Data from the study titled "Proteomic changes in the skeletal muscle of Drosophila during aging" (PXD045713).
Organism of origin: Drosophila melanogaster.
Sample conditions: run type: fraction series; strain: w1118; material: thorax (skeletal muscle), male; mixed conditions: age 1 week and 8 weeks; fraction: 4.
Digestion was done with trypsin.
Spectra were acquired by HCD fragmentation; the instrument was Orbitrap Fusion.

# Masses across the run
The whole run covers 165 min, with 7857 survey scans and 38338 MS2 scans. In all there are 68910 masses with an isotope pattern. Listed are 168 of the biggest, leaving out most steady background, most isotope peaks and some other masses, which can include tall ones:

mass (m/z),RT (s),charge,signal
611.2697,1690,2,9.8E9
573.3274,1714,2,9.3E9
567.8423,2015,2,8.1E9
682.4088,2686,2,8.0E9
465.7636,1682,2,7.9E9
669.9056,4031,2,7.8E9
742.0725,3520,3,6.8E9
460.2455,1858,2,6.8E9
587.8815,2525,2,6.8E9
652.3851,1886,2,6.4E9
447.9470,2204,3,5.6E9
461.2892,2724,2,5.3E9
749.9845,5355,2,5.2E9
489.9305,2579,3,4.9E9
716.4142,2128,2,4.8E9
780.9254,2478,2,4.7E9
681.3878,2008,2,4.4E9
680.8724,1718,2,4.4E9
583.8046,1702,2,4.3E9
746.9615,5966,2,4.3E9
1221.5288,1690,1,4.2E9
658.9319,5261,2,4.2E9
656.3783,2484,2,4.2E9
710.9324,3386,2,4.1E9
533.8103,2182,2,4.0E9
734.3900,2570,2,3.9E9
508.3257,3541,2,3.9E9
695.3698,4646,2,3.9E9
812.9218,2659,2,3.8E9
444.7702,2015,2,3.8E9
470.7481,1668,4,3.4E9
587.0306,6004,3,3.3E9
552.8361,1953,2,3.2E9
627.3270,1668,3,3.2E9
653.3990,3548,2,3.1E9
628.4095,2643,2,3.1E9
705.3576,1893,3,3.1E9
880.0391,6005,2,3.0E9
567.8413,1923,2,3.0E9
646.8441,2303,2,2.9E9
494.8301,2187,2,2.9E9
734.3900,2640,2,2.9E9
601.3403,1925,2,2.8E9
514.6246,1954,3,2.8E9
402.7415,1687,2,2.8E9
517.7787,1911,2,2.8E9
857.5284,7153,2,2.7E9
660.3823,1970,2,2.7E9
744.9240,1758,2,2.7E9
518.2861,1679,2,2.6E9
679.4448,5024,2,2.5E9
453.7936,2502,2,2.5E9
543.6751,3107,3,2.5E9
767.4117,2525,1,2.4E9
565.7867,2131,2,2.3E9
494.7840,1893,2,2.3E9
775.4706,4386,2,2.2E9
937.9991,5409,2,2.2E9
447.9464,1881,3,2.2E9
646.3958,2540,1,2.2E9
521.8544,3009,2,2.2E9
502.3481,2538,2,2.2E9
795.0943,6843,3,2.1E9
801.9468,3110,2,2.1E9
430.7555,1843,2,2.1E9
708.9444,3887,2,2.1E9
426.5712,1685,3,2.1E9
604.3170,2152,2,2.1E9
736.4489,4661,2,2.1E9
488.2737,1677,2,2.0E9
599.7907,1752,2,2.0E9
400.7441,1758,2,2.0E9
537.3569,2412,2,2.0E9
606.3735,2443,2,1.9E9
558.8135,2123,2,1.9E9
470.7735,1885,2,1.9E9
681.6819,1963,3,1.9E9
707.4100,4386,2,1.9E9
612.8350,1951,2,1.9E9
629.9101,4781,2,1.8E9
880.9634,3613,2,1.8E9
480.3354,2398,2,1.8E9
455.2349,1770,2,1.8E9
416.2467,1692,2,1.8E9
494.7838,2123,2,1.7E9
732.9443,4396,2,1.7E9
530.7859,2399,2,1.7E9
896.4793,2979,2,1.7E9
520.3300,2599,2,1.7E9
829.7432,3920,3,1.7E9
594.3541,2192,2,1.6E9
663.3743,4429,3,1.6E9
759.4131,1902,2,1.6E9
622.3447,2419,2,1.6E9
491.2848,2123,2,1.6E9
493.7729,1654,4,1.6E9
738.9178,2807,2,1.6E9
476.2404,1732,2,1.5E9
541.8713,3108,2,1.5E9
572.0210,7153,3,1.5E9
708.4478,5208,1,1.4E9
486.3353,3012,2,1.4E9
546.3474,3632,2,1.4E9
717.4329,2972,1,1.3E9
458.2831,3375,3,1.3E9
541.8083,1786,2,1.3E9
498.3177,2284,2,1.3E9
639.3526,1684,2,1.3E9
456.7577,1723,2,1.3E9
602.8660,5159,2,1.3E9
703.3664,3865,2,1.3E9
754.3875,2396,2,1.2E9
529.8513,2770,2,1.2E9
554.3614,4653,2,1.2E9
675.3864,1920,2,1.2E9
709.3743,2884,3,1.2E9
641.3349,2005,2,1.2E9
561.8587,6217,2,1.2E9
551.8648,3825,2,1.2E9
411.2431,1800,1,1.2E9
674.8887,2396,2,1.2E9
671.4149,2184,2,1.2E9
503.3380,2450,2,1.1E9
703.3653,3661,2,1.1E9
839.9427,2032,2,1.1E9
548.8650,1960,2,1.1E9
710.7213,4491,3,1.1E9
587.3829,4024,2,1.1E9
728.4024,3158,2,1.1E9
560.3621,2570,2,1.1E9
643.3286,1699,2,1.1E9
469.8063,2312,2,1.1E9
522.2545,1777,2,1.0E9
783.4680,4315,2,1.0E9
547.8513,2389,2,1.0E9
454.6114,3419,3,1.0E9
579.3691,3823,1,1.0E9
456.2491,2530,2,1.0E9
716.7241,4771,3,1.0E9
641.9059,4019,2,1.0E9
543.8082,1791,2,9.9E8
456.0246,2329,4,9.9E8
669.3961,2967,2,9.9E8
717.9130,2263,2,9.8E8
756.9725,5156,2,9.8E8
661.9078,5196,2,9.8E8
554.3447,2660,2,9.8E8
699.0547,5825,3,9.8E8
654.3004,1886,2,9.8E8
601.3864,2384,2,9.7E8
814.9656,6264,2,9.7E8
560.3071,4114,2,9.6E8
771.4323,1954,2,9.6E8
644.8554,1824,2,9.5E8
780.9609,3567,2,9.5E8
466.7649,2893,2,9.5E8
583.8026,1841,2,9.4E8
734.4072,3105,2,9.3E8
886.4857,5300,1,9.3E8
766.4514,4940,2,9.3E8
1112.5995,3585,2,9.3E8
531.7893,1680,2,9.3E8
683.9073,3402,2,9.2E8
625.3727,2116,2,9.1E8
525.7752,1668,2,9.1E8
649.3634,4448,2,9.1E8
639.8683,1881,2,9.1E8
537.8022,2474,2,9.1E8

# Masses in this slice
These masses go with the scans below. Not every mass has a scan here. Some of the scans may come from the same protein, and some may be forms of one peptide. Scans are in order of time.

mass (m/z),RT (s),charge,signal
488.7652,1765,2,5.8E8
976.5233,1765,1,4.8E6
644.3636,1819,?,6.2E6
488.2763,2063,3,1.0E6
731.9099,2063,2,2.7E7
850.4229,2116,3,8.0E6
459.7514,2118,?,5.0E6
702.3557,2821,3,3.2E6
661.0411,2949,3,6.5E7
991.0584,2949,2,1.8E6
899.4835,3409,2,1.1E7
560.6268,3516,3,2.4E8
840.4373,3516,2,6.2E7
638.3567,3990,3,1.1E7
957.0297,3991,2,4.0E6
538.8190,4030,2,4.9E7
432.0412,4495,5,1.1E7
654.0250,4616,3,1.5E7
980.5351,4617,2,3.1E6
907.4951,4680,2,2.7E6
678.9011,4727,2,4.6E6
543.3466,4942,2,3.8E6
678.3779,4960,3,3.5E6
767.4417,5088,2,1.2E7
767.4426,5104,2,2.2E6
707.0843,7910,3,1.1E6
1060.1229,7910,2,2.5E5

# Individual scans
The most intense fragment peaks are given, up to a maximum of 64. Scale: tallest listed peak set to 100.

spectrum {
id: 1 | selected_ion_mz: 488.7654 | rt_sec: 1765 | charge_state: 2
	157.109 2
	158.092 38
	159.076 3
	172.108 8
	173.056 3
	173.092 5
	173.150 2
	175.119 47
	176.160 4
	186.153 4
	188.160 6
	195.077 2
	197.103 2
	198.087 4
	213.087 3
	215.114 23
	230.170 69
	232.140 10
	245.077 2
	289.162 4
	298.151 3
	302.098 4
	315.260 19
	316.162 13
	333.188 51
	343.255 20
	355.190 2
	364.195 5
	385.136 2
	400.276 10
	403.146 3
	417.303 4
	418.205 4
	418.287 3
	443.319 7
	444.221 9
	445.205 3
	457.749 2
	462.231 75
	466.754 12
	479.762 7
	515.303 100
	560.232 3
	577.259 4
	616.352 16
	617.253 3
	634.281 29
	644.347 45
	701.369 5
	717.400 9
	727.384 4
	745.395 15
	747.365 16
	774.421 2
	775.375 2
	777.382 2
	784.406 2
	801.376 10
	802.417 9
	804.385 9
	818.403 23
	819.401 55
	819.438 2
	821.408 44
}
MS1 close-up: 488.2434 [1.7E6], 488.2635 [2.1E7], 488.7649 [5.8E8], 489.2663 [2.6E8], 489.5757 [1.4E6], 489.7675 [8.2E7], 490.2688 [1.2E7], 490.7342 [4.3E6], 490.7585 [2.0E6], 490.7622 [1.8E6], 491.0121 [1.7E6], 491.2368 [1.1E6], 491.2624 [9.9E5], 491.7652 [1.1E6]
Top hit: (tmt)-LGDETGR
ID confidence: very high, 99%
Source protein: Transmembrane protein 11 homolog, mitochondrial (Pmi, Q8IQ56)
Interpreted peaks: 157.109 (y(1)-H2O) | 158.092 (y(1)-NH3) | 159.076 (internal TG) | 173.056 (internal GD) | 175.119 (y(1)) | 215.114 (y(2)-NH3) | 230.170 (intact tag) | 232.140 (y(2)) | 245.077 (internal DE) | 302.098 (internal GDE) | 315.260 (a(1)) | 316.162 (y(3)-NH3) | 333.188 (y(3)) | 343.255 (b(1)) | 400.276 (b(2)) | 403.146 (internal GDET) | 444.221 (y(4)-H2O) | 445.205 (y(4)-NH3) | 462.231 (y(4)) | 479.762 (precursor-H2O(2+)) | 515.303 (b(3)) | 560.232 (y(5)-NH3) | 577.259 (y(5)) | 616.352 (a(4)) | 617.253 (y(6)-NH3) | 634.281 (y(6)) | 644.347 (b(4)) | 717.400 (a(5)) | 727.384 (b(5)-H2O) | 745.395 (b(5)) | 774.421 (a(6)) | 784.406 (b(6)-H2O) | 802.417 (b(6))

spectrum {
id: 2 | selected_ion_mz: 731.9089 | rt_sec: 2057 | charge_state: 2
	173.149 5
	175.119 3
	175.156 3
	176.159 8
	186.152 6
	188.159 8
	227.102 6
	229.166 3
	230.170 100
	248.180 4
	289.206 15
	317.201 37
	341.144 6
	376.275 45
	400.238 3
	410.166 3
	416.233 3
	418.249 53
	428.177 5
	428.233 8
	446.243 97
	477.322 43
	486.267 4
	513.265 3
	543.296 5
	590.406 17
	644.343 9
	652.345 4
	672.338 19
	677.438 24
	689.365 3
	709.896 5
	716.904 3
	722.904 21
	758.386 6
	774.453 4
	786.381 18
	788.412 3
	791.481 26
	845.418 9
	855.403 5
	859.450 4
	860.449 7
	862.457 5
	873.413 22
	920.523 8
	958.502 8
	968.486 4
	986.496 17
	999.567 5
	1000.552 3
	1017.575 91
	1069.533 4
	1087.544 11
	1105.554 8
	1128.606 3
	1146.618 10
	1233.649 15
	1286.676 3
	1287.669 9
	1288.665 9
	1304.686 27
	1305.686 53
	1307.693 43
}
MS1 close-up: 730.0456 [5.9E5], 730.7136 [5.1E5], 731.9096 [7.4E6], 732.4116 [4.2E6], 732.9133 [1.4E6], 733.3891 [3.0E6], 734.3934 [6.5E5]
Top hit: (tmt)-SEPENSLTK(tmt)
ID confidence: very high, 99%
Source protein: Probable cytosolic Fe-S cluster assembly factor CG17683 (CG17683, Q8SYS7)
Interpreted peaks: 227.102 (internal EP) | 230.170 (intact tag) | 289.206 (a(1)) | 317.201 (b(1)) | 341.144 (internal PEN) | 376.275 (y(1)) | 418.249 (a(2)) | 428.177 (internal PENS) | 428.233 (b(2)-H2O) | 446.243 (b(2)) | 477.322 (y(2)) | 543.296 (b(3)) | 590.406 (y(3)) | 644.343 (a(4)) | 672.338 (b(4)) | 677.438 (y(4)) | 722.904 (precursor-H2O(2+)) | 758.386 (a(5)) | 774.453 (y(5)-NH3) | 786.381 (b(5)) | 791.481 (y(5)) | 845.418 (a(6)) | 855.403 (b(6)-H2O) | 873.413 (b(6)) | 920.523 (y(6)) | 958.502 (a(7)) | 968.486 (b(7)-H2O) | 986.496 (b(7)) | 999.567 (y(7)-H2O) | 1000.552 (y(7)-NH3) | 1017.575 (y(7)) | 1069.533 (b(8)-H2O) | 1087.544 (b(8)) | 1128.606 (y(8)-H2O) | 1146.618 (y(8))

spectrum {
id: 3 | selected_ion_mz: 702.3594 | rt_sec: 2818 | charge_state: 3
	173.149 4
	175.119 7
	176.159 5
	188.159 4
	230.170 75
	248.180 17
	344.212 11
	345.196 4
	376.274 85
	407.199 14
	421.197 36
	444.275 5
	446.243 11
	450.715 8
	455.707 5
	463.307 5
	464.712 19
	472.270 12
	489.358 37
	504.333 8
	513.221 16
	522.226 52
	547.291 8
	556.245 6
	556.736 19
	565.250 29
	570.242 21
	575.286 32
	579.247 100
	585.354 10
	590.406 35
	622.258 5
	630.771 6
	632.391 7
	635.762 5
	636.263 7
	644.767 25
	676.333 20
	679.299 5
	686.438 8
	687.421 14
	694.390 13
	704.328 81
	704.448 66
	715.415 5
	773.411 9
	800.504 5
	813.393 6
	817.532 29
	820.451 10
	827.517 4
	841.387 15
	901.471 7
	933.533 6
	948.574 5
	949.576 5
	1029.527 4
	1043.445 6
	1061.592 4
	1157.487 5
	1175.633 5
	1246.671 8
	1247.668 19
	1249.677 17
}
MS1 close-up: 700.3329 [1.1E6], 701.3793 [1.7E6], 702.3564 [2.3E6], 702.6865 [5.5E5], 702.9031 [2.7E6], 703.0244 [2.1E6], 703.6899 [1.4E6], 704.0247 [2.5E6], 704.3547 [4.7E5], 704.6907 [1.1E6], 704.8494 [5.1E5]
Top hit: (tmt)-SEEEHSDNMLNTIK(tmt)
ID confidence: very high, 99%
Source protein: Transcription factor Adf-1 (Adf1, P05552)
Interpreted peaks: 230.170 (intact tag) | 344.212 (y(4)-NH3(2+)) | 376.274 (y(1)) | 421.197 (b(5)(2+)) | 446.243 (b(2)) | 455.707 (b(6)-H2O(2+)) | 464.712 (b(6)(2+)) | 489.358 (y(2)) | 513.221 (b(7)-H2O(2+)) | 522.226 (b(7)(2+)) | 547.291 (a(3)) | 570.242 (b(8)-H2O(2+)) | 575.286 (b(3)) | 579.247 (b(8)(2+)) | 590.406 (y(3)) | 635.762 (b(9)-H2O(2+)) | 636.263 (b(9)-H2O(2+) 13C) | 644.767 (b(9)(2+)) | 676.333 (a(4)) | 686.438 (y(4)-H2O) | 687.421 (y(4)-NH3) | 704.328 (b(4)) | 704.448 (y(4)) | 800.504 (y(5)-NH3) | 813.393 (a(5)) | 817.532 (y(5)) | 841.387 (b(5)) | 948.574 (y(6)) | 949.576 (y(6) 13C) | 1043.445 (b(7)) | 1157.487 (b(8)) | 1246.671 (y(9)-H2O)

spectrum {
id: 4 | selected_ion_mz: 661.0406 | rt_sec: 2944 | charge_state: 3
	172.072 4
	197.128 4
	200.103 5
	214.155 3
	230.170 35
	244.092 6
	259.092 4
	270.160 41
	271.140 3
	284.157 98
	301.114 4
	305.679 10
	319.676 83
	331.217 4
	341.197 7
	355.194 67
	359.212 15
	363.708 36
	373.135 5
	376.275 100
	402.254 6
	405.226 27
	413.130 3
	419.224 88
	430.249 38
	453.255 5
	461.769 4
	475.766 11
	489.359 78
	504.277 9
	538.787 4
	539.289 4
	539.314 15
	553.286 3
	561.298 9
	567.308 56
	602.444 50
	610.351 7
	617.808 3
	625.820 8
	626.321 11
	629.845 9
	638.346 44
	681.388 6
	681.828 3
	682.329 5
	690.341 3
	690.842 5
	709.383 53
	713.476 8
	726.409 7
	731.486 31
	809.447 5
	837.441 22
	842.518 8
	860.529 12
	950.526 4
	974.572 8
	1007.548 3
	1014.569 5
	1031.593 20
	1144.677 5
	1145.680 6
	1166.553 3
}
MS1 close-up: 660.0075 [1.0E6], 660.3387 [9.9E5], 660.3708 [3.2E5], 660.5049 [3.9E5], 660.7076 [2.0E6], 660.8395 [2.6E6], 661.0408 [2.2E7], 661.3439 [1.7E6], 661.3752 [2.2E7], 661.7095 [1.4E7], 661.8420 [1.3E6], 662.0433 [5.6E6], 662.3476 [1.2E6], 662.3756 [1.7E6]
Top hit: (tmt)-EAHAAQLGNEELIK(tmt)
ID confidence: very high, 99%
Source protein: Proteasome assembly chaperone 2 (Dmel\CG12321, Q9VEC2)
Interpreted peaks: 172.072 (internal GN) | 200.103 (internal AQ) | 230.170 (intact tag) | 244.092 (internal NE) | 259.092 (internal EE) | 271.140 (internal AAQ) | 284.157 (b(3)(2+)) | 301.114 (internal GNE) | 319.676 (b(4)(2+)) | 331.217 (a(1)) | 355.194 (b(5)(2+)) | 359.212 (b(1)) | 373.135 (internal NEE) | 376.275 (y(1)) | 402.254 (a(2)) | 419.224 (b(6)(2+)) | 430.249 (b(2)) | 475.766 (b(7)(2+)) | 489.359 (y(2)) | 504.277 (b(8)(2+)) | 539.314 (a(3)) | 561.298 (b(9)(2+)) | 567.308 (b(3)) | 602.444 (y(3)) | 610.351 (a(4)) | 625.820 (b(10)(2+)) | 626.321 (b(10)(2+) 13C) | 638.346 (b(4)) | 681.388 (a(5)) | 681.828 (b(11)-NH3(2+)) | 682.329 (b(11)-NH3(2+) 13C) | 690.341 (b(11)(2+)) | 690.842 (b(11)(2+) 13C) | 709.383 (b(5)) | 713.476 (y(4)-H2O) | 731.486 (y(4)) | 809.447 (a(6)) | 837.441 (b(6)) | 842.518 (y(5)-H2O) | 860.529 (y(5)) | 950.526 (b(7)) | 974.572 (y(6)) | 1007.548 (b(8)) | 1014.569 (y(7)-NH3) | 1031.593 (y(7)) | 1144.677 (y(8)) | 1145.680 (y(8) 13C)

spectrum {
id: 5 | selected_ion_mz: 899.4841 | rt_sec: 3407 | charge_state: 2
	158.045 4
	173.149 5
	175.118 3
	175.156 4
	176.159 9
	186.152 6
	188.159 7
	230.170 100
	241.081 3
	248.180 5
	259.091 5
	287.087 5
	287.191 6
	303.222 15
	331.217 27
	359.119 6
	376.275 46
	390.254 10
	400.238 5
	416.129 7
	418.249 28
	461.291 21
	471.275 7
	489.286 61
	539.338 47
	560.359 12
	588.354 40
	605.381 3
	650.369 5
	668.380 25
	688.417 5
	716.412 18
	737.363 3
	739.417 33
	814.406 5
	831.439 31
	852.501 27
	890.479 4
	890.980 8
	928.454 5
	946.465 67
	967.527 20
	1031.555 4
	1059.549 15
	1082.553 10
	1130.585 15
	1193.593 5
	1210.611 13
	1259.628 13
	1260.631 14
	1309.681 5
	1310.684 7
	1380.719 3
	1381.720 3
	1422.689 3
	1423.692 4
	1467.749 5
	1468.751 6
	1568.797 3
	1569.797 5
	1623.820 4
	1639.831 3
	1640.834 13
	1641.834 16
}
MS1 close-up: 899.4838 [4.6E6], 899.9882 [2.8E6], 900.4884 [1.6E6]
Top hit: (tmt)-TSAVQDDIAEYK(tmt)
ID confidence: very high, 99%
Source protein: SD08104p (CG9302, Q960C0)
Interpreted peaks: 230.170 (intact tag) | 303.222 (a(1)) | 331.217 (b(1)) | 359.119 (internal QDD) | 376.275 (y(1)) | 390.254 (a(2)) | 400.238 (b(2)-H2O) | 418.249 (b(2)) | 461.291 (a(3)) | 471.275 (b(3)-H2O) | 489.286 (b(3)) | 539.338 (y(2)) | 560.359 (a(4)) | 588.354 (b(4)) | 650.369 (y(3)-H2O) | 668.380 (y(3)) | 688.417 (a(5)) | 716.412 (b(5)) | 739.417 (y(4)) | 814.406 (b(6)-NH3) | 831.439 (b(6)) | 852.501 (y(5)) | 890.479 (precursor-H2O(2+)) | 928.454 (b(7)-H2O) | 946.465 (b(7)) | 967.527 (y(6)) | 1031.555 (a(8)) | 1059.549 (b(8)) | 1082.553 (y(7)) | 1130.585 (b(9)) | 1193.593 (y(8)-NH3) | 1210.611 (y(8)) | 1259.628 (b(10)) | 1260.631 (b(10) 13C) | 1309.681 (y(9)) | 1310.684 (y(9) 13C) | 1380.719 (y(10)) | 1381.720 (y(10) 13C) | 1422.689 (b(11)) | 1423.692 (b(11) 13C) | 1467.749 (y(11)) | 1468.751 (y(11) 13C)

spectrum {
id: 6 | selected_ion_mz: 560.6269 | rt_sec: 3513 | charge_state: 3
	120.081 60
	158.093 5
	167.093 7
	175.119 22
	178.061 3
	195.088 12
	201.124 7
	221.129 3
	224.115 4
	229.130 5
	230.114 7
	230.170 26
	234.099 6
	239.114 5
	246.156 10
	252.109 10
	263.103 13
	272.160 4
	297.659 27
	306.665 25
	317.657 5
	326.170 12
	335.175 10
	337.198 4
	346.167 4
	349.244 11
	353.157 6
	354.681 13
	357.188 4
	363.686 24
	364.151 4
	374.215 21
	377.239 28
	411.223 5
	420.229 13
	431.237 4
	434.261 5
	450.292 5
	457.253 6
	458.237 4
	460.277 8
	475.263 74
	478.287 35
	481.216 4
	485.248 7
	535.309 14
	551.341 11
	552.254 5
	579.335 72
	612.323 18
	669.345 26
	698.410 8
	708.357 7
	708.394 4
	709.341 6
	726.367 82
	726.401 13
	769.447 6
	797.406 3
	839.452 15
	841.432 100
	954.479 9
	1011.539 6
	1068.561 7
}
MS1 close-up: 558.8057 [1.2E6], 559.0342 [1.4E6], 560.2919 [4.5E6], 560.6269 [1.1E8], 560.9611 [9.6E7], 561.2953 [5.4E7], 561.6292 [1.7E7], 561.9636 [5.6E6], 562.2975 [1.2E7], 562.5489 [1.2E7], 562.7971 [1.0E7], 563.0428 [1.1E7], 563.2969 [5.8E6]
Top hit: (tmt)-FTTFDLGGHTQAR
ID confidence: very high, 99%
Source protein: small monomeric GTPase (Sar1, Q9VD29)
Interpreted peaks: 120.081 (Imm-F) | 158.093 (y(1)-NH3) | 167.093 (internal GH-CO) | 175.119 (y(1)) | 195.088 (internal GH) | 229.130 (y(2)-NH3) | 230.114 (internal TQ) | 230.170 (intact tag) | 239.114 (internal HT) | 246.156 (y(2)) | 252.109 (internal GGH) | 263.103 (internal FD) | 297.659 (y(5)-H2O(2+)) | 306.665 (y(5)(2+)) | 326.170 (y(6)-H2O(2+)) | 335.175 (y(6)(2+)) | 349.244 (a(1)) | 353.157 (internal GGHT) | 354.681 (y(7)-H2O(2+)) | 357.188 (y(3)-NH3) | 363.686 (y(7)(2+)) | 364.151 (internal TFD) | 374.215 (y(3)) | 377.239 (b(1)) | 411.223 (y(8)-H2O(2+)) | 420.229 (y(8)(2+)) | 450.292 (a(2)) | 457.253 (y(4)-H2O) | 458.237 (y(4)-NH3) | 460.277 (b(2)-H2O) | 475.263 (y(4)) | 478.287 (b(2)) | 551.341 (a(3)) | 579.335 (b(3)) | 612.323 (y(5)) | 669.345 (y(6)) | 698.410 (a(4)) | 708.357 (y(7)-H2O) | 708.394 (b(4)-H2O) | 709.341 (y(7)-NH3) | 726.367 (y(7)) | 726.401 (b(4)) | 839.452 (y(8)) | 841.432 (b(5)) | 954.479 (y(9)) | 1011.539 (b(7)) | 1068.561 (b(8))

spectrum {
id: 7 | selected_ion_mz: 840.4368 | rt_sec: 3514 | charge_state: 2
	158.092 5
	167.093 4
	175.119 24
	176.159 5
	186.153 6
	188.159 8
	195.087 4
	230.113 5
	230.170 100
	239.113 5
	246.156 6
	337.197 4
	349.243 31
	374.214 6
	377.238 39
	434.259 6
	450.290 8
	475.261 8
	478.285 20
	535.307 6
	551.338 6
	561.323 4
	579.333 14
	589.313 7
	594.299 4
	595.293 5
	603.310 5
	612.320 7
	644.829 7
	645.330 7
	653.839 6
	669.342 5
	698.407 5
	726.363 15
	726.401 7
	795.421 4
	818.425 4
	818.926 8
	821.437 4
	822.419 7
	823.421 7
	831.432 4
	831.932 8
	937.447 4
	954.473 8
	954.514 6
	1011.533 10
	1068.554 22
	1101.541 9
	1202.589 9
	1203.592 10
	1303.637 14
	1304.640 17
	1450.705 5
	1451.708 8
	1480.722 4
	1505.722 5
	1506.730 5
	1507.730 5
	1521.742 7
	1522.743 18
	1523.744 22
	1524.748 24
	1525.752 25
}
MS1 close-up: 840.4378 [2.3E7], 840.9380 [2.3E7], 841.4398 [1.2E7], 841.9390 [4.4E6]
Same neutral mass as scan 6, at another charge and at about the same time. Shared peaks include that scan's y(1), y(2), y(3), y(4), y(5), y(6), y(7) and y(9).
Top hit: (tmt)-FTTFDLGGHTQAR
ID confidence: very high, 99%
Source protein: small monomeric GTPase (Sar1, Q9VD29)
Interpreted peaks: 158.092 (y(1)-NH3) | 167.093 (internal GH-CO) | 175.119 (y(1)) | 195.087 (internal GH) | 230.113 (internal TQ) | 230.170 (intact tag) | 239.113 (internal HT) | 246.156 (y(2)) | 349.243 (a(1)) | 374.214 (y(3)) | 377.238 (b(1)) | 450.290 (a(2)) | 475.261 (y(4)) | 478.285 (b(2)) | 551.338 (a(3)) | 561.323 (b(3)-H2O) | 579.333 (b(3)) | 595.293 (y(5)-NH3) | 603.310 (b(9)(2+)) | 612.320 (y(5)) | 644.829 (b(10)-H2O(2+)) | 645.330 (b(10)-H2O(2+) 13C) | 653.839 (b(10)(2+)) | 669.342 (y(6)) | 698.407 (a(4)) | 726.363 (y(7)) | 726.401 (b(4)) | 821.437 (y(8)-H2O) | 822.419 (y(8)-NH3) | 823.421 (b(5)-H2O) | 831.432 (precursor-H2O(2+)) | 831.932 (precursor-H2O(2+) 13C) | 937.447 (y(9)-NH3) | 954.473 (y(9)) | 954.514 (b(6)) | 1011.533 (b(7)) | 1068.554 (b(8)) | 1101.541 (y(10)) | 1202.589 (y(11)) | 1203.592 (y(11) 13C) | 1303.637 (y(12)) | 1304.640 (y(12) 13C)

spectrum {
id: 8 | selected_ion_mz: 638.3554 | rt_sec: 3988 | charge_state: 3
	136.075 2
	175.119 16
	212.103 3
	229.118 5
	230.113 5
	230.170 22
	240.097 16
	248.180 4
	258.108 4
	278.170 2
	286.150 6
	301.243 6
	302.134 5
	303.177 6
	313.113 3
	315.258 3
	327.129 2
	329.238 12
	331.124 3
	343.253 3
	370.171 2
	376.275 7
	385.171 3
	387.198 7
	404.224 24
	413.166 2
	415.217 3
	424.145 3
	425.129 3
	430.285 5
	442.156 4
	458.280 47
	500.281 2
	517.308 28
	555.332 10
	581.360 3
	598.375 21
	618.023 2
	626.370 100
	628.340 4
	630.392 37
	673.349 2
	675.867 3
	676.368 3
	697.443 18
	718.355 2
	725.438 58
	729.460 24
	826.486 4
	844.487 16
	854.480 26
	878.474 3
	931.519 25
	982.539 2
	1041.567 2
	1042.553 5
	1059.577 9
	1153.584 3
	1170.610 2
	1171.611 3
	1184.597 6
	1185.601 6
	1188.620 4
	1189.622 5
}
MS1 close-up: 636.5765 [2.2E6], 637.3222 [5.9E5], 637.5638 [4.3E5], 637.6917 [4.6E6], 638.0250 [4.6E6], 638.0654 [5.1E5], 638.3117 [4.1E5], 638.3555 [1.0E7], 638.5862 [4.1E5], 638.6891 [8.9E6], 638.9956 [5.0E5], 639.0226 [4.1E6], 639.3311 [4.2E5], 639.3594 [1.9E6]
Top hit: (tmt)-VEPAVEQSDVLITQR
ID confidence: very high, 99%
Source protein: Uncharacterized protein, isoform A (Dmel\CG12105, Q9W0C9)
Interpreted peaks: 175.119 (y(1)) | 212.103 (internal TQ-H2O) | 229.118 (internal VE) | 230.113 (internal TQ) | 230.170 (intact tag) | 240.097 (internal EQ-H2O) | 258.108 (internal EQ) | 286.150 (y(2)-NH3) | 301.243 (a(1)) | 302.134 (internal SDV) | 303.177 (y(2)) | 313.113 (internal QSD-H2O) | 329.238 (b(1)) | 331.124 (internal QSD) | 387.198 (y(3)-NH3) | 404.224 (y(3)) | 415.217 (internal SDVL) | 430.285 (a(2)) | 458.280 (b(2)) | 500.281 (y(4)-NH3) | 517.308 (y(4)) | 555.332 (b(3)) | 598.375 (a(4)) | 626.370 (b(4)) | 630.392 (y(5)) | 697.443 (a(5)) | 725.438 (b(5)) | 729.460 (y(6)) | 826.486 (a(6)) | 844.487 (y(7)) | 854.480 (b(6)) | 931.519 (y(8)) | 982.539 (b(7)) | 1041.567 (y(9)-H2O) | 1042.553 (y(9)-NH3) | 1059.577 (y(9)) | 1170.610 (y(10)-H2O) | 1171.611 (y(10)-H2O 13C) | 1184.597 (b(9)) | 1185.601 (b(9) 13C) | 1188.620 (y(10)) | 1189.622 (y(10) 13C)

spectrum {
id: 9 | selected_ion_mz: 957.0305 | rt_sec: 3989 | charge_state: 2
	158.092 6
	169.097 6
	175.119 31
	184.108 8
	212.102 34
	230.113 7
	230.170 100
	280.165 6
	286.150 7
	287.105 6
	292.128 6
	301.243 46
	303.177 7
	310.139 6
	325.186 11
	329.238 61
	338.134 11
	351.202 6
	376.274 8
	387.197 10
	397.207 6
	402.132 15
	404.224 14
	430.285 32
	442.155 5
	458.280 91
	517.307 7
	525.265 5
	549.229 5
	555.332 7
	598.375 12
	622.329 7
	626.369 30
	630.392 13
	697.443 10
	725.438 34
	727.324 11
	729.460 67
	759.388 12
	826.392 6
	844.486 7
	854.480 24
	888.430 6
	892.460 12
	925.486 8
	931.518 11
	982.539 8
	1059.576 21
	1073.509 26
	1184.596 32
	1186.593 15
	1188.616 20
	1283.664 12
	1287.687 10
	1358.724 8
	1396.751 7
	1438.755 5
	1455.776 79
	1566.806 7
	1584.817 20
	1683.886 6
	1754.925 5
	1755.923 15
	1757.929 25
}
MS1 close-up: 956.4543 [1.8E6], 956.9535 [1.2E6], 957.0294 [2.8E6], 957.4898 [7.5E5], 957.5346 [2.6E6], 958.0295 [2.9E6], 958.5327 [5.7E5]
The same neutral mass as scan 8, at another charge and at about the same time. The peaks in common include that scan's y(3), y(4), y(5), y(6), y(7), y(8), y(9) and y(10).
Top hit: (tmt)-VEPAVEQSDVLITQR
ID confidence: very high, 99%
Source protein: Uncharacterized protein, isoform A (Dmel\CG12105, Q9W0C9)
Interpreted peaks: 158.092 (y(1)-NH3) | 169.097 (internal PA) | 175.119 (y(1)) | 212.102 (internal TQ-H2O) | 230.113 (internal TQ) | 230.170 (intact tag) | 286.150 (y(2)-NH3) | 301.243 (a(1)) | 303.177 (y(2)) | 329.238 (b(1)) | 387.197 (y(3)-NH3) | 397.207 (internal EPAV) | 404.224 (y(3)) | 430.285 (a(2)) | 458.280 (b(2)) | 517.307 (y(4)) | 525.265 (internal PAVEQ) | 555.332 (b(3)) | 598.375 (a(4)) | 626.369 (b(4)) | 630.392 (y(5)) | 697.443 (a(5)) | 725.438 (b(5)) | 729.460 (y(6)) | 844.486 (y(7)) | 854.480 (b(6)) | 931.518 (y(8)) | 982.539 (b(7)) | 1059.576 (y(9)) | 1184.596 (b(9)) | 1188.616 (y(10)) | 1283.664 (b(10)) | 1287.687 (y(11)) | 1358.724 (y(12)) | 1396.751 (b(11)) | 1438.755 (y(13)-NH3) | 1455.776 (y(13)) | 1566.806 (y(14)-H2O) | 1584.817 (y(14))

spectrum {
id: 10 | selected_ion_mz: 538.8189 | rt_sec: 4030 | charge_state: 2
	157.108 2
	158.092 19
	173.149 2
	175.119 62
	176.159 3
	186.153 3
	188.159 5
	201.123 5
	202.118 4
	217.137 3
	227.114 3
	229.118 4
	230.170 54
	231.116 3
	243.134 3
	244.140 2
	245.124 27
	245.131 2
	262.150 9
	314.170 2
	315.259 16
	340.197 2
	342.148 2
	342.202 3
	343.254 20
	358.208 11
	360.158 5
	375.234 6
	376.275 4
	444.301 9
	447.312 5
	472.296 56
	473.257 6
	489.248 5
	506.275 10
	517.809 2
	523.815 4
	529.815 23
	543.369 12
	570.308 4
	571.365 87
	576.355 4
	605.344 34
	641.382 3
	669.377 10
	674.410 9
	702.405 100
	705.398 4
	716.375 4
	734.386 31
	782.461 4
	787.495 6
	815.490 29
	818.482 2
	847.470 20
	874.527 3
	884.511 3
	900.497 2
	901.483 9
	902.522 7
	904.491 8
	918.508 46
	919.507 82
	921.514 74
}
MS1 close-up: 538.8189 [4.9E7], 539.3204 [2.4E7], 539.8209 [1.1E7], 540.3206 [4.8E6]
Top hit: (tmt)-LEVMLSR
ID confidence: very high, 99%
Source protein: Otopetrin-like a, isoform C (OtopLa, E1JJE6)
Interpreted peaks: 157.108 (y(1)-H2O) | 158.092 (y(1)-NH3) | 175.119 (y(1)) | 201.123 (internal LS) | 229.118 (internal EV) | 230.170 (intact tag) | 231.116 (internal VM) | 244.140 (y(2)-H2O) | 245.124 (y(2)-NH3) | 245.131 (y(4)-NH3(2+)) | 262.150 (y(2)) | 315.259 (a(1)) | 342.148 (internal EVM-H2O) | 343.254 (b(1)) | 358.208 (y(3)-NH3) | 360.158 (internal EVM) | 375.234 (y(3)) | 444.301 (a(2)) | 472.296 (b(2)) | 489.248 (y(4)-NH3) | 506.275 (y(4)) | 529.815 (precursor-H2O(2+)) | 543.369 (a(3)) | 571.365 (b(3)) | 605.344 (y(5)) | 674.410 (a(4)) | 702.405 (b(4)) | 716.375 (y(6)-H2O) | 734.386 (y(6)) | 787.495 (a(5)) | 815.490 (b(5)) | 874.527 (a(6)) | 884.511 (b(6)-H2O) | 902.522 (b(6))

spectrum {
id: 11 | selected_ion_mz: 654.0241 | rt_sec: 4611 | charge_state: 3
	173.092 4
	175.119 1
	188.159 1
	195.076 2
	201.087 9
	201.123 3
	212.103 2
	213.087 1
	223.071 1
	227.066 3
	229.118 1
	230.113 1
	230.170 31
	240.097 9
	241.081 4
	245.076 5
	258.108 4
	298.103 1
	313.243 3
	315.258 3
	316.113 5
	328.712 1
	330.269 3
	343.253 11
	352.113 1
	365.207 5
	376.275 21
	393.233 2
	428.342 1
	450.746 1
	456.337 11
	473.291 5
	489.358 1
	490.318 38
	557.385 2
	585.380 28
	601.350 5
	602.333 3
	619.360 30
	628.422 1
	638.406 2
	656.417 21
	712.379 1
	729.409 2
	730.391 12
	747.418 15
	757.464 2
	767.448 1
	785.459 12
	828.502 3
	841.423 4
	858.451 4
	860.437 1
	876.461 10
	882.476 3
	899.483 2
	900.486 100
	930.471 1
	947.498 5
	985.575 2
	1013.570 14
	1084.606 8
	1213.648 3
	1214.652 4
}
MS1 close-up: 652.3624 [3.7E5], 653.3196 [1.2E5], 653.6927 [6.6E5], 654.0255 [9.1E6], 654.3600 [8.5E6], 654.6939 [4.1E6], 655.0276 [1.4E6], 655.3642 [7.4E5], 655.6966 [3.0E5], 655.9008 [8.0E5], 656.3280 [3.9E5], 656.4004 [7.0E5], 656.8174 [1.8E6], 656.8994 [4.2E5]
Top hit: (tmt)-LLEAEDLAEQENK(tmt)
ID confidence: very high, 99%
Source protein: JNK-interacting protein 3 (syd, Q9GQF1)
Interpreted peaks: 173.092 (internal EA-CO) | 201.087 (internal EA) | 201.123 (internal DL-CO) | 227.066 (internal ED-H2O) | 229.118 (internal DL) | 230.113 (internal EQ-CO) | 230.170 (intact tag) | 240.097 (internal EQ-H2O) | 245.076 (internal ED) | 258.108 (internal EQ) | 298.103 (internal AED-H2O) | 315.258 (a(1)) | 316.113 (internal AED) | 343.253 (b(1)) | 365.207 (y(4)-H2O(2+)) | 376.275 (y(1)) | 428.342 (a(2)) | 456.337 (b(2)) | 473.291 (y(2)-NH3) | 490.318 (y(2)) | 557.385 (a(3)) | 585.380 (b(3)) | 601.350 (y(3)-H2O) | 602.333 (y(3)-NH3) | 619.360 (y(3)) | 628.422 (a(4)) | 638.406 (b(4)-H2O) | 656.417 (b(4)) | 729.409 (y(4)-H2O) | 730.391 (y(4)-NH3) | 747.418 (y(4)) | 757.464 (a(5)) | 767.448 (b(5)-H2O) | 785.459 (b(5)) | 858.451 (y(5)-H2O) | 876.461 (y(5)) | 882.476 (b(6)-H2O) | 900.486 (b(6)) | 930.471 (y(6)-NH3) | 947.498 (y(6)) | 985.575 (a(7)) | 1013.570 (b(7)) | 1084.606 (b(8)) | 1213.648 (b(9)) | 1214.652 (b(9) 13C)

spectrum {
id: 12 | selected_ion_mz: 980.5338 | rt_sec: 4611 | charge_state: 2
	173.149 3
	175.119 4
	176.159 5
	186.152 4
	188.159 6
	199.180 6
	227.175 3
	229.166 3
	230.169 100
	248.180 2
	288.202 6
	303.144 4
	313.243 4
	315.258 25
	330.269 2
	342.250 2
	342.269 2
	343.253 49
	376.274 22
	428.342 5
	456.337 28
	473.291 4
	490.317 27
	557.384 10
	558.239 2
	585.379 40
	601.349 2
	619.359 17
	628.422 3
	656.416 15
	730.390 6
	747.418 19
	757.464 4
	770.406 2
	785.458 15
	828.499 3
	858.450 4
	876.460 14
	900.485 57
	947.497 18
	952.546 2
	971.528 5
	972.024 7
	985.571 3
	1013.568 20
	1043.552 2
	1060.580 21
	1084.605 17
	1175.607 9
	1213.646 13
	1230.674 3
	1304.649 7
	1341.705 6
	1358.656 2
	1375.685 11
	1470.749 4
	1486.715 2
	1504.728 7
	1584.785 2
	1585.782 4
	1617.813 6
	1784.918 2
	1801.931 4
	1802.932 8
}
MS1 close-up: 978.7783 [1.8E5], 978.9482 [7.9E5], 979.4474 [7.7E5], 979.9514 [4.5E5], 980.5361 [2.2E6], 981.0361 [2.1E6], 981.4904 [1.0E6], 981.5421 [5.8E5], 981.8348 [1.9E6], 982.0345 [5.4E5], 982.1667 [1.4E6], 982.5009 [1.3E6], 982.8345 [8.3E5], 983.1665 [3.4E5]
The same neutral mass as scan 11, at another charge and at about the same time. The peaks in common include scan 11's b(8), b(9), y(1), y(2), y(3), y(4), y(5) and y(6).
Top hit: (tmt)-LLEAEDLAEQENK(tmt)
ID confidence: very high, 99%
Source protein: JNK-interacting protein 3 (syd, Q9GQF1)
Interpreted peaks: 230.169 (intact tag) | 315.258 (a(1)) | 343.253 (b(1)) | 376.274 (y(1)) | 428.342 (a(2)) | 456.337 (b(2)) | 473.291 (y(2)-NH3) | 490.317 (y(2)) | 557.384 (a(3)) | 585.379 (b(3)) | 601.349 (y(3)-H2O) | 619.359 (y(3)) | 628.422 (a(4)) | 656.416 (b(4)) | 730.390 (y(4)-NH3) | 747.418 (y(4)) | 757.464 (a(5)) | 785.458 (b(5)) | 858.450 (y(5)-H2O) | 876.460 (y(5)) | 900.485 (b(6)) | 947.497 (y(6)) | 971.528 (precursor-H2O(2+)) | 972.024 (precursor-NH3(2+)) | 985.571 (a(7)) | 1013.568 (b(7)) | 1043.552 (y(7)-NH3) | 1060.580 (y(7)) | 1084.605 (b(8)) | 1175.607 (y(8)) | 1213.646 (b(9)) | 1304.649 (y(9)) | 1341.705 (b(10)) | 1358.656 (y(10)-NH3) | 1375.685 (y(10)) | 1470.749 (b(11)) | 1486.715 (y(11)-H2O) | 1504.728 (y(11)) | 1584.785 (b(12)) | 1585.782 (b(12) 13C) | 1617.813 (y(12))

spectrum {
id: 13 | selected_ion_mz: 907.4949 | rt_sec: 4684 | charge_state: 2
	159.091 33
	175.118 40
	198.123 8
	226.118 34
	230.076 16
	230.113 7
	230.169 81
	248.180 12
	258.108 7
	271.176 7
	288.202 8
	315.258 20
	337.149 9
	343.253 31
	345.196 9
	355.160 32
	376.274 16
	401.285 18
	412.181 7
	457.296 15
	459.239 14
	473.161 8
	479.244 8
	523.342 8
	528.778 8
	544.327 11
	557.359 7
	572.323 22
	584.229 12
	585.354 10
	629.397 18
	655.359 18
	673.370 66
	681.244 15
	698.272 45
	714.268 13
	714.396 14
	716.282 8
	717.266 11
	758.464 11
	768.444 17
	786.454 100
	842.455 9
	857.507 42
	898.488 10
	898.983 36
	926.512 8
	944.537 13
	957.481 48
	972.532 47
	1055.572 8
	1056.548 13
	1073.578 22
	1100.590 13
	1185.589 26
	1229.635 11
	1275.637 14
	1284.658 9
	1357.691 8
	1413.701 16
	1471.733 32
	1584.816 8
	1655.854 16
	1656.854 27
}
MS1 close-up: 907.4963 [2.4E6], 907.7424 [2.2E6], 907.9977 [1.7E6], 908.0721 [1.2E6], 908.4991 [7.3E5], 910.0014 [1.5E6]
Top hit: (tmt)-INQEQDVEVELLR
ID confidence: very high, 99%
Source protein: JNK-interacting protein 3 (syd, Q9GQF1)
Interpreted peaks: 175.118 (y(1)) | 230.169 (intact tag) | 271.176 (y(2)-NH3) | 288.202 (y(2)) | 315.258 (a(1)) | 343.253 (b(1)) | 401.285 (y(3)) | 457.296 (b(2)) | 557.359 (a(3)) | 585.354 (b(3)) | 629.397 (y(5)) | 714.396 (b(4)) | 842.455 (b(5)) | 857.507 (y(7)) | 898.488 (precursor-H2O(2+)) | 898.983 (precursor-NH3(2+)) | 957.481 (b(6)) | 972.532 (y(8)) | 1056.548 (b(7)) | 1100.590 (y(9)) | 1185.589 (b(8)) | 1229.635 (y(10)) | 1284.658 (b(9)) | 1357.691 (y(11)) | 1413.701 (b(10)) | 1471.733 (y(12))

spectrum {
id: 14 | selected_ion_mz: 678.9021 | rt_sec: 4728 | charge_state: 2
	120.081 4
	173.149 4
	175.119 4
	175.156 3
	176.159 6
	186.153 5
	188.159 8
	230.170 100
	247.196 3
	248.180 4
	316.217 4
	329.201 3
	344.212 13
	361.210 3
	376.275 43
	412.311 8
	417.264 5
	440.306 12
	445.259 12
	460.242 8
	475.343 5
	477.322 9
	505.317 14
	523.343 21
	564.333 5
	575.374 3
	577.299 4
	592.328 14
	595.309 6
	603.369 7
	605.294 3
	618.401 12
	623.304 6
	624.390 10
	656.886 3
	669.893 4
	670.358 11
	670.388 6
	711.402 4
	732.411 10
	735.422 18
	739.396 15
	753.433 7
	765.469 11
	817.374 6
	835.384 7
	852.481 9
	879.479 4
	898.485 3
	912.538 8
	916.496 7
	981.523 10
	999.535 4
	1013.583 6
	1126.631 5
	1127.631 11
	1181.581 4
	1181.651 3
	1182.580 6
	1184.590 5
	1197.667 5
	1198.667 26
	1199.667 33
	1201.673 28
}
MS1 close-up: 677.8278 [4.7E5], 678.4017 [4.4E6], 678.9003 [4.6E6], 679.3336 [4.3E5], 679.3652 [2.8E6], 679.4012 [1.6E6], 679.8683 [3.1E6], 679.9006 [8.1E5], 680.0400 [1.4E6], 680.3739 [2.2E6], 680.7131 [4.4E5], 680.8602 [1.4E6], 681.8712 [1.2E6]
Top hit: (tmt)-NTFFLEK(tmt)
ID confidence: very high, 99%
Source protein: Ubiquitin carboxyl-terminal hydrolase 39 (Usp39, Q9VWP1)
Interpreted peaks: 120.081 (Imm-F) | 230.170 (intact tag) | 316.217 (a(1)) | 344.212 (b(1)) | 376.275 (y(1)) | 417.264 (a(2)) | 445.259 (b(2)) | 505.317 (y(2)) | 564.333 (a(3)) | 592.328 (b(3)) | 618.401 (y(3)) | 669.893 (precursor-H2O(2+)) | 670.388 (precursor-NH3(2+)) | 711.402 (a(4)) | 739.396 (b(4)) | 765.469 (y(4)) | 852.481 (b(5)) | 912.538 (y(5)) | 981.523 (b(6)) | 1013.583 (y(6))

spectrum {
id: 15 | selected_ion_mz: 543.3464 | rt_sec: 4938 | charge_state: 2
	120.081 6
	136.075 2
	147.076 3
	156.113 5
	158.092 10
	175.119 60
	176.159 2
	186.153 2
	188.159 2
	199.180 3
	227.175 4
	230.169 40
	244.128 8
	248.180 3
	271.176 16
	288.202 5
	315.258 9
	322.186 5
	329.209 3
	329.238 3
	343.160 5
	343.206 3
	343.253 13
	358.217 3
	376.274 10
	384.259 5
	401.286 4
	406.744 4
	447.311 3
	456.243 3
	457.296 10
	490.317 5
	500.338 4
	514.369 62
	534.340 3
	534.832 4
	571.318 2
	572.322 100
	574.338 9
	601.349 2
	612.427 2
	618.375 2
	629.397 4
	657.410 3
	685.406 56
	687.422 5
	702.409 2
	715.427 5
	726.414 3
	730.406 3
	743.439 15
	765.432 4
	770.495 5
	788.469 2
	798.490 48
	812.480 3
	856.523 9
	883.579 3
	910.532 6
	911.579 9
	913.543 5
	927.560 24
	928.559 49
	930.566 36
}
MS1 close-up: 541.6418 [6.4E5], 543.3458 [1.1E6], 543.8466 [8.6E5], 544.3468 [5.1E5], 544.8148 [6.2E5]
Top hit: (tmt)-LNDILLR
ID confidence: very high, 99%
Source protein: Otopetrin-like a, isoform C (OtopLa, E1JJE6)
Interpreted peaks: 158.092 (y(1)-NH3) | 175.119 (y(1)) | 199.180 (internal IL-CO) | 227.175 (internal IL) | 230.169 (intact tag) | 271.176 (y(2)-NH3) | 288.202 (y(2)) | 315.258 (a(1)) | 343.160 (internal NDI) | 343.253 (b(1)) | 384.259 (y(3)-NH3) | 401.286 (y(3)) | 456.243 (internal NDIL) | 457.296 (b(2)) | 514.369 (y(4)) | 534.340 (precursor-H2O(2+)) | 534.832 (precursor-NH3(2+)) | 572.322 (b(3)) | 629.397 (y(5)) | 657.410 (a(4)) | 685.406 (b(4)) | 726.414 (y(6)-NH3) | 743.439 (y(6)) | 770.495 (a(5)) | 798.490 (b(5)) | 883.579 (a(6)) | 911.579 (b(6))

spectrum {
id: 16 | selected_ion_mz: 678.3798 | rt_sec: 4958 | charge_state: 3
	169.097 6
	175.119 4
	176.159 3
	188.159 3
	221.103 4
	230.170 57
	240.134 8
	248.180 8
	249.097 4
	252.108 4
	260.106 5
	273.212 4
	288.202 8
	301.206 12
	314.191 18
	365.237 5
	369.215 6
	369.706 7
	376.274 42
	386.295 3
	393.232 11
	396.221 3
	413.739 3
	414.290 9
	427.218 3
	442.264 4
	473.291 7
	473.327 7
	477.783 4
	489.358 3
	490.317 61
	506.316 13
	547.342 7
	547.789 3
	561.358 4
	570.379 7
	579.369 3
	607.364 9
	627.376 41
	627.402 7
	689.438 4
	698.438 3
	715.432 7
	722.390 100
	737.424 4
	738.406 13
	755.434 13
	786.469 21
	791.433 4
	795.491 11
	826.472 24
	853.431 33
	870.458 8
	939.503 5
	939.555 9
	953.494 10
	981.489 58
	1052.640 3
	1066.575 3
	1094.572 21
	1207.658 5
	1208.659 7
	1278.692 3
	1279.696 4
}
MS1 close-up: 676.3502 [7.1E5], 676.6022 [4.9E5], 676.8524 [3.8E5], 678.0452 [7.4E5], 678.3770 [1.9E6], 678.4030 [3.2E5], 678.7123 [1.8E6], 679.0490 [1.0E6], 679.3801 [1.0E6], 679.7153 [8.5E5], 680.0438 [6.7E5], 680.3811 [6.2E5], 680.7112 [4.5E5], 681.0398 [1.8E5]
Top hit: (tmt)-YLTDMQLLAQHNK(tmt)
ID confidence: very high, 99%
Source protein: Transcription factor Adf-1 (Adf1, P05552)
Interpreted peaks: 230.170 (intact tag) | 252.108 (internal HN) | 260.106 (internal MQ) | 314.191 (y(3)(2+)) | 365.237 (a(1)) | 369.706 (y(4)-NH3(2+)) | 376.274 (y(1)) | 393.232 (b(1)) | 413.739 (y(5)(2+)) | 473.291 (y(2)-NH3) | 490.317 (y(2)) | 506.316 (b(2)) | 579.369 (a(3)) | 607.364 (b(3)) | 627.376 (y(3)) | 722.390 (b(4)) | 737.424 (y(4)-H2O) | 738.406 (y(4)-NH3) | 755.434 (y(4)) | 826.472 (y(5)) | 853.431 (b(5)) | 939.555 (y(6)) | 953.494 (a(6)) | 981.489 (b(6)) | 1052.640 (y(7)) | 1066.575 (a(7)) | 1094.572 (b(7)) | 1207.658 (b(8)) | 1208.659 (b(8) 13C) | 1278.692 (b(9)) | 1279.696 (b(9) 13C)

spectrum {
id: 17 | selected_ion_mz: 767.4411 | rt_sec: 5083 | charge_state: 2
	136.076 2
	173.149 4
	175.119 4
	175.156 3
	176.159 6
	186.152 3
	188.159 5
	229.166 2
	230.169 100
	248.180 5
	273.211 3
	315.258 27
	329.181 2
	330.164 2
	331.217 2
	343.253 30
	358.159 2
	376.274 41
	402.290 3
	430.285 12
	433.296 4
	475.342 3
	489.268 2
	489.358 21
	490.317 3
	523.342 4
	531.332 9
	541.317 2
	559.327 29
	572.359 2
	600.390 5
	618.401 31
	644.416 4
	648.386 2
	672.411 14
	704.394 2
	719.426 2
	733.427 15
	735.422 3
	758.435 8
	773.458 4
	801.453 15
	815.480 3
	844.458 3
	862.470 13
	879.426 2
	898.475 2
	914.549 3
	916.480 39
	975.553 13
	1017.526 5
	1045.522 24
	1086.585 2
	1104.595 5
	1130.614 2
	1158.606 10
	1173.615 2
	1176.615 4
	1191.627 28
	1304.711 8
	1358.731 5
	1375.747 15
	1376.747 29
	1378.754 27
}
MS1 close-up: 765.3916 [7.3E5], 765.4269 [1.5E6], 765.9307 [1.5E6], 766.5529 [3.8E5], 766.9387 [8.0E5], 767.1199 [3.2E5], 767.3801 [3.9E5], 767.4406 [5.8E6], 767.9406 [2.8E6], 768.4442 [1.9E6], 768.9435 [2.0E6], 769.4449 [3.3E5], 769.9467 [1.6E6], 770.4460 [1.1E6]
Top hit: (tmt)-ISELEDELK(tmt)
ID confidence: very high, 99%
Source protein: JNK-interacting protein 3 (syd, Q9GQF1)
Interpreted peaks: 230.169 (intact tag) | 315.258 (a(1)) | 330.164 (internal SEL) | 343.253 (b(1)) | 358.159 (internal LED) | 376.274 (y(1)) | 402.290 (a(2)) | 430.285 (b(2)) | 489.358 (y(2)) | 531.332 (a(3)) | 541.317 (b(3)-H2O) | 559.327 (b(3)) | 600.390 (y(3)-H2O) | 618.401 (y(3)) | 644.416 (a(4)) | 672.411 (b(4)) | 733.427 (y(4)) | 758.435 (precursor-H2O(2+)) | 773.458 (a(5)) | 801.453 (b(5)) | 844.458 (y(5)-H2O) | 862.470 (y(5)) | 898.475 (b(6)-H2O) | 916.480 (b(6)) | 975.553 (y(6)) | 1017.526 (a(7)) | 1045.522 (b(7)) | 1086.585 (y(7)-H2O) | 1104.595 (y(7)) | 1130.614 (a(8)) | 1158.606 (b(8)) | 1173.615 (y(8)-H2O) | 1191.627 (y(8))

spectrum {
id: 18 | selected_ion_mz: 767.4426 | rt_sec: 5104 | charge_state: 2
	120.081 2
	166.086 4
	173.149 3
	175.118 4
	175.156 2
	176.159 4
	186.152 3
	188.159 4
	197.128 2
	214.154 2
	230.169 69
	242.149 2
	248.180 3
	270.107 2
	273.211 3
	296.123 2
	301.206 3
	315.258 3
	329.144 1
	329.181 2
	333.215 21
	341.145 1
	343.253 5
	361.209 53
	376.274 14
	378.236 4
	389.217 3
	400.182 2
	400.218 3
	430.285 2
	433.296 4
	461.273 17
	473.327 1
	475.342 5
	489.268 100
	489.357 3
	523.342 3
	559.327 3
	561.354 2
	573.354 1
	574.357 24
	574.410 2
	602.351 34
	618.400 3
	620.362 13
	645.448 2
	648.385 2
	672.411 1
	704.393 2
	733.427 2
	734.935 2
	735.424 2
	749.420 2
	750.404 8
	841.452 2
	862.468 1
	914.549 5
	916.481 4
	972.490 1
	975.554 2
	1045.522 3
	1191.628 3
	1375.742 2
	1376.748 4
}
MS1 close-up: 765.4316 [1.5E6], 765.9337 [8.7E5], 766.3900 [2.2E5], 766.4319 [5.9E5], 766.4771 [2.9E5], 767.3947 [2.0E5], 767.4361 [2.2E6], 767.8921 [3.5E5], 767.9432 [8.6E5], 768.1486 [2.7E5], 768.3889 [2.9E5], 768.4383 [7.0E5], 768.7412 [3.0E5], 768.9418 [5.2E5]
The same precursor as scan 17 and at about the same time. Recurring here: scan 17's b(7), y(1), y(2), y(3), y(4), y(5), y(6) and y(8).
Top hit: (tmt)-ISELEDELK(tmt)
ID confidence: high, 90%
Source protein: JNK-interacting protein 3 (syd, Q9GQF1)
Interpreted peaks: 230.169 (intact tag) | 315.258 (a(1)) | 343.253 (b(1)) | 376.274 (y(1)) | 430.285 (b(2)) | 489.357 (y(2)) | 559.327 (b(3)) | 618.400 (y(3)) | 672.411 (b(4)) | 733.427 (y(4)) | 862.468 (y(5)) | 916.481 (b(6)) | 975.554 (y(6)) | 1045.522 (b(7)) | 1191.628 (y(8))

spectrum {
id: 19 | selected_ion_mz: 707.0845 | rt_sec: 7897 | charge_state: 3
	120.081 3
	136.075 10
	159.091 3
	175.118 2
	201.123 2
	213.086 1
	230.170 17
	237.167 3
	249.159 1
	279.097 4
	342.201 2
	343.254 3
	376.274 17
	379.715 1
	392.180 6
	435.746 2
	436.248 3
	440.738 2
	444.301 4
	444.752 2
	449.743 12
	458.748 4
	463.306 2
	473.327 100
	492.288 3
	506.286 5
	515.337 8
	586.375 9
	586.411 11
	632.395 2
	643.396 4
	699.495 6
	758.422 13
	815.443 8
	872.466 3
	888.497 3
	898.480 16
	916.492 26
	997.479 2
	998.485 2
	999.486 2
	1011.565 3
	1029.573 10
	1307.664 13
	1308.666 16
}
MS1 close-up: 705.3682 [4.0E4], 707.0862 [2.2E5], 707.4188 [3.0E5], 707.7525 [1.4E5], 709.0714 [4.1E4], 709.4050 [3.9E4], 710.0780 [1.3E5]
Top hit: (tmt)-LTAAGDGTLYDILIPK(tmt)
ID confidence: very high, 99%
Source protein: Rab3 GTPase-activating protein catalytic subunit (Rab3GAP1, Q9VQ26)
Interpreted peaks: 136.075 (Imm-Y) | 230.170 (intact tag) | 237.167 (y(2)(2+)) | 279.097 (internal YD) | 342.201 (internal DIL) | 343.254 (b(1)) | 376.274 (y(1)) | 392.180 (internal LYD) | 444.301 (b(2)) | 473.327 (y(2)) | 515.337 (b(3)) | 586.375 (b(4)) | 586.411 (y(3)) | 643.396 (b(5)) | 699.495 (y(4)) | 758.422 (b(6)) | 815.443 (b(7)) | 888.497 (a(8)) | 898.480 (b(8)-H2O) | 916.492 (b(8)) | 1011.565 (b(9)-H2O) | 1029.573 (b(9)) | 1307.664 (b(11)) | 1308.666 (b(11) 13C)

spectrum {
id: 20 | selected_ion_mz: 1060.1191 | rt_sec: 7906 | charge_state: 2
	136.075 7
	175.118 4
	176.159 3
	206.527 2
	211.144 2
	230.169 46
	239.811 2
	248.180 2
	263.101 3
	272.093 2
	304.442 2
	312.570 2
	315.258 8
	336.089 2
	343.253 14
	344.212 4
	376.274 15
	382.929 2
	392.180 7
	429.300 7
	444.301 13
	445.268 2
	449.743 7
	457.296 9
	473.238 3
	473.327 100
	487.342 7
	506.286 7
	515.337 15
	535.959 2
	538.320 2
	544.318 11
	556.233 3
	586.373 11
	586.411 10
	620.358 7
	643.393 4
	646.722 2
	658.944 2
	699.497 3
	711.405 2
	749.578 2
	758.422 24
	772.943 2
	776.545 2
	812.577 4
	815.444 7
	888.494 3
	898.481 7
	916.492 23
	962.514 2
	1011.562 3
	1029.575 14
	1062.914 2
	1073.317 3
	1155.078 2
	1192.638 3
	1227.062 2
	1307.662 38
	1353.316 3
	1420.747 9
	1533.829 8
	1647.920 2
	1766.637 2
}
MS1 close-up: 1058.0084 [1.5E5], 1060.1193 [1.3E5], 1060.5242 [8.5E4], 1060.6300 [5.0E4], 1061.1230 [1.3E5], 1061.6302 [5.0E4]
The same neutral mass as scan 19, at another charge and at about the same time. The peaks in common include scan 19's b(7), b(8), b(9), b(11), y(1), y(2), y(3) and y(4).
Top hit: (tmt)-LTAAGDGTLYDILIPK(tmt)
ID confidence: very high, 99%
Source protein: Rab3 GTPase-activating protein catalytic subunit (Rab3GAP1, Q9VQ26)
Interpreted peaks: 136.075 (Imm-Y) | 211.144 (internal IP) | 230.169 (intact tag) | 315.258 (a(1)) | 343.253 (b(1)) | 376.274 (y(1)) | 392.180 (internal LYD) | 444.301 (b(2)) | 473.327 (y(2)) | 487.342 (a(3)) | 515.337 (b(3)) | 586.373 (b(4)) | 586.411 (y(3)) | 643.393 (b(5)) | 699.497 (y(4)) | 758.422 (b(6)) | 812.577 (y(5)) | 815.444 (b(7)) | 888.494 (a(8)) | 898.481 (b(8)-H2O) | 916.492 (b(8)) | 1011.562 (b(9)-H2O) | 1029.575 (b(9)) | 1192.638 (b(10)) | 1307.662 (b(11)) | 1420.747 (b(12)) | 1533.829 (b(13))

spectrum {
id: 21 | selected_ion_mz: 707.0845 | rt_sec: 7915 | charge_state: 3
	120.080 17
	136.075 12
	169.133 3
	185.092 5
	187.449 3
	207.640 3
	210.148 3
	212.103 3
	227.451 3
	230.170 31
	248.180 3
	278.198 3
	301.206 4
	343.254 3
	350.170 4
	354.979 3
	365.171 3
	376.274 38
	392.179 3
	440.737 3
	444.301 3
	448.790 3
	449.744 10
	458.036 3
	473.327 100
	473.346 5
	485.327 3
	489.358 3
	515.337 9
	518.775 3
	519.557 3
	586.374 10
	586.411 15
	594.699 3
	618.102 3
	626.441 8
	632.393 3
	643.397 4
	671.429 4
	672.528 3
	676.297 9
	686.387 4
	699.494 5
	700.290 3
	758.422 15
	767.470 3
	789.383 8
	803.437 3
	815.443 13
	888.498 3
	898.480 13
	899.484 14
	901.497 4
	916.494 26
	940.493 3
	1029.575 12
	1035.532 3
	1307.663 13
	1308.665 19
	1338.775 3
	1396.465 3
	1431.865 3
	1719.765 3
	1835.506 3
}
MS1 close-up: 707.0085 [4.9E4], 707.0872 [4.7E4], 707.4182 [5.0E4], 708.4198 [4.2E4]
Same precursor as scan 19 and at about the same time. The peaks in common include scan 19's b(7), b(8), b(9), b(11), y(1), y(2), y(3) and y(4).
Top hit: (tmt)-LTAAGDGTLYDILIPK(tmt)
ID confidence: very high, 99%
Source protein: Rab3 GTPase-activating protein catalytic subunit (Rab3GAP1, Q9VQ26)
Interpreted peaks: 136.075 (Imm-Y) | 230.170 (intact tag) | 343.254 (b(1)) | 376.274 (y(1)) | 392.179 (internal LYD) | 444.301 (b(2)) | 473.327 (y(2)) | 515.337 (b(3)) | 586.374 (b(4)) | 586.411 (y(3)) | 643.397 (b(5)) | 699.494 (y(4)) | 758.422 (b(6)) | 815.443 (b(7)) | 888.498 (a(8)) | 898.480 (b(8)-H2O) | 899.484 (b(8)-H2O 13C) | 916.494 (b(8)) | 1029.575 (b(9)) | 1307.663 (b(11)) | 1308.665 (b(11) 13C)

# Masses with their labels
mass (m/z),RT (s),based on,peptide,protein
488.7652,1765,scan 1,(tmt)-LGDETGR,Pmi
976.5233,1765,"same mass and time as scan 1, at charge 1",(tmt)-LGDETGR,Pmi
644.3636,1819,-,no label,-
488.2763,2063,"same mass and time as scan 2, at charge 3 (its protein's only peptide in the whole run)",(tmt)-SEPENSLTK(tmt),CG17683 (rests on one peptide)
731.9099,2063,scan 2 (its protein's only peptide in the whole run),(tmt)-SEPENSLTK(tmt),CG17683 (rests on one peptide)
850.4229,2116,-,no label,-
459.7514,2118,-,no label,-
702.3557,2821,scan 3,(tmt)-SEEEHSDNMLNTIK(tmt),Adf1
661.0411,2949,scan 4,(tmt)-EAHAAQLGNEELIK(tmt),Proteasome assembly chaperone 2 (Q9VEC2)
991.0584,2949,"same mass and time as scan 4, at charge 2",(tmt)-EAHAAQLGNEELIK(tmt),Proteasome assembly chaperone 2 (Q9VEC2)
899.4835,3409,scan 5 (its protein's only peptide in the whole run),(tmt)-TSAVQDDIAEYK(tmt),SD08104p (Q960C0) (rests on one peptide)
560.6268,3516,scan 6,(tmt)-FTTFDLGGHTQAR,Sar1
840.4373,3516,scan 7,(tmt)-FTTFDLGGHTQAR,Sar1
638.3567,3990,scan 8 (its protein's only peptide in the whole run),(tmt)-VEPAVEQSDVLITQR,"Uncharacterized protein, isoform A (Q9W0C9) (rests on one peptide)"
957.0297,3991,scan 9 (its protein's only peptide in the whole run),(tmt)-VEPAVEQSDVLITQR,"Uncharacterized protein, isoform A (Q9W0C9) (rests on one peptide)"
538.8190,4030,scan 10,(tmt)-LEVMLSR,OtopLa
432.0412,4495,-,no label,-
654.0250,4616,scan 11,(tmt)-LLEAEDLAEQENK(tmt),syd
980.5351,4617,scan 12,(tmt)-LLEAEDLAEQENK(tmt),syd
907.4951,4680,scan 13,(tmt)-INQEQDVEVELLR,syd
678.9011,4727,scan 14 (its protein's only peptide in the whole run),(tmt)-NTFFLEK(tmt),Usp39 (rests on one peptide)
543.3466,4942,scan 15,(tmt)-LNDILLR,OtopLa
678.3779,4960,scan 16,(tmt)-YLTDMQLLAQHNK(tmt),Adf1
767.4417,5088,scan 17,(tmt)-ISELEDELK(tmt),syd
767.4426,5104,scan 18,(tmt)-ISELEDELK(tmt),syd
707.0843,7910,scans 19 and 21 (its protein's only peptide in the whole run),(tmt)-LTAAGDGTLYDILIPK(tmt),Rab3GAP1 (rests on one peptide)
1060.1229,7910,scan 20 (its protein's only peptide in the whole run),(tmt)-LTAAGDGTLYDILIPK(tmt),Rab3GAP1 (rests on one peptide)

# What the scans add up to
- Scans 3 and 16: 2 peptides of Transcription factor Adf-1 (Adf1, P05552). These scans cover residues 193-206 and 249-261 of its 262 residues.
- Scans 10 and 15: 2 peptides of Otopetrin-like a, isoform C (OtopLa, E1JJE6). These scans cover residues 745-751 and 843-849 of its 991 residues.
- Scans 11, 12, 13, 17 and 18: 3 peptides of JNK-interacting protein 3 (syd, Q9GQF1). These scans cover residues 85-97, 121-133 and 422-430 of its 1227 residues.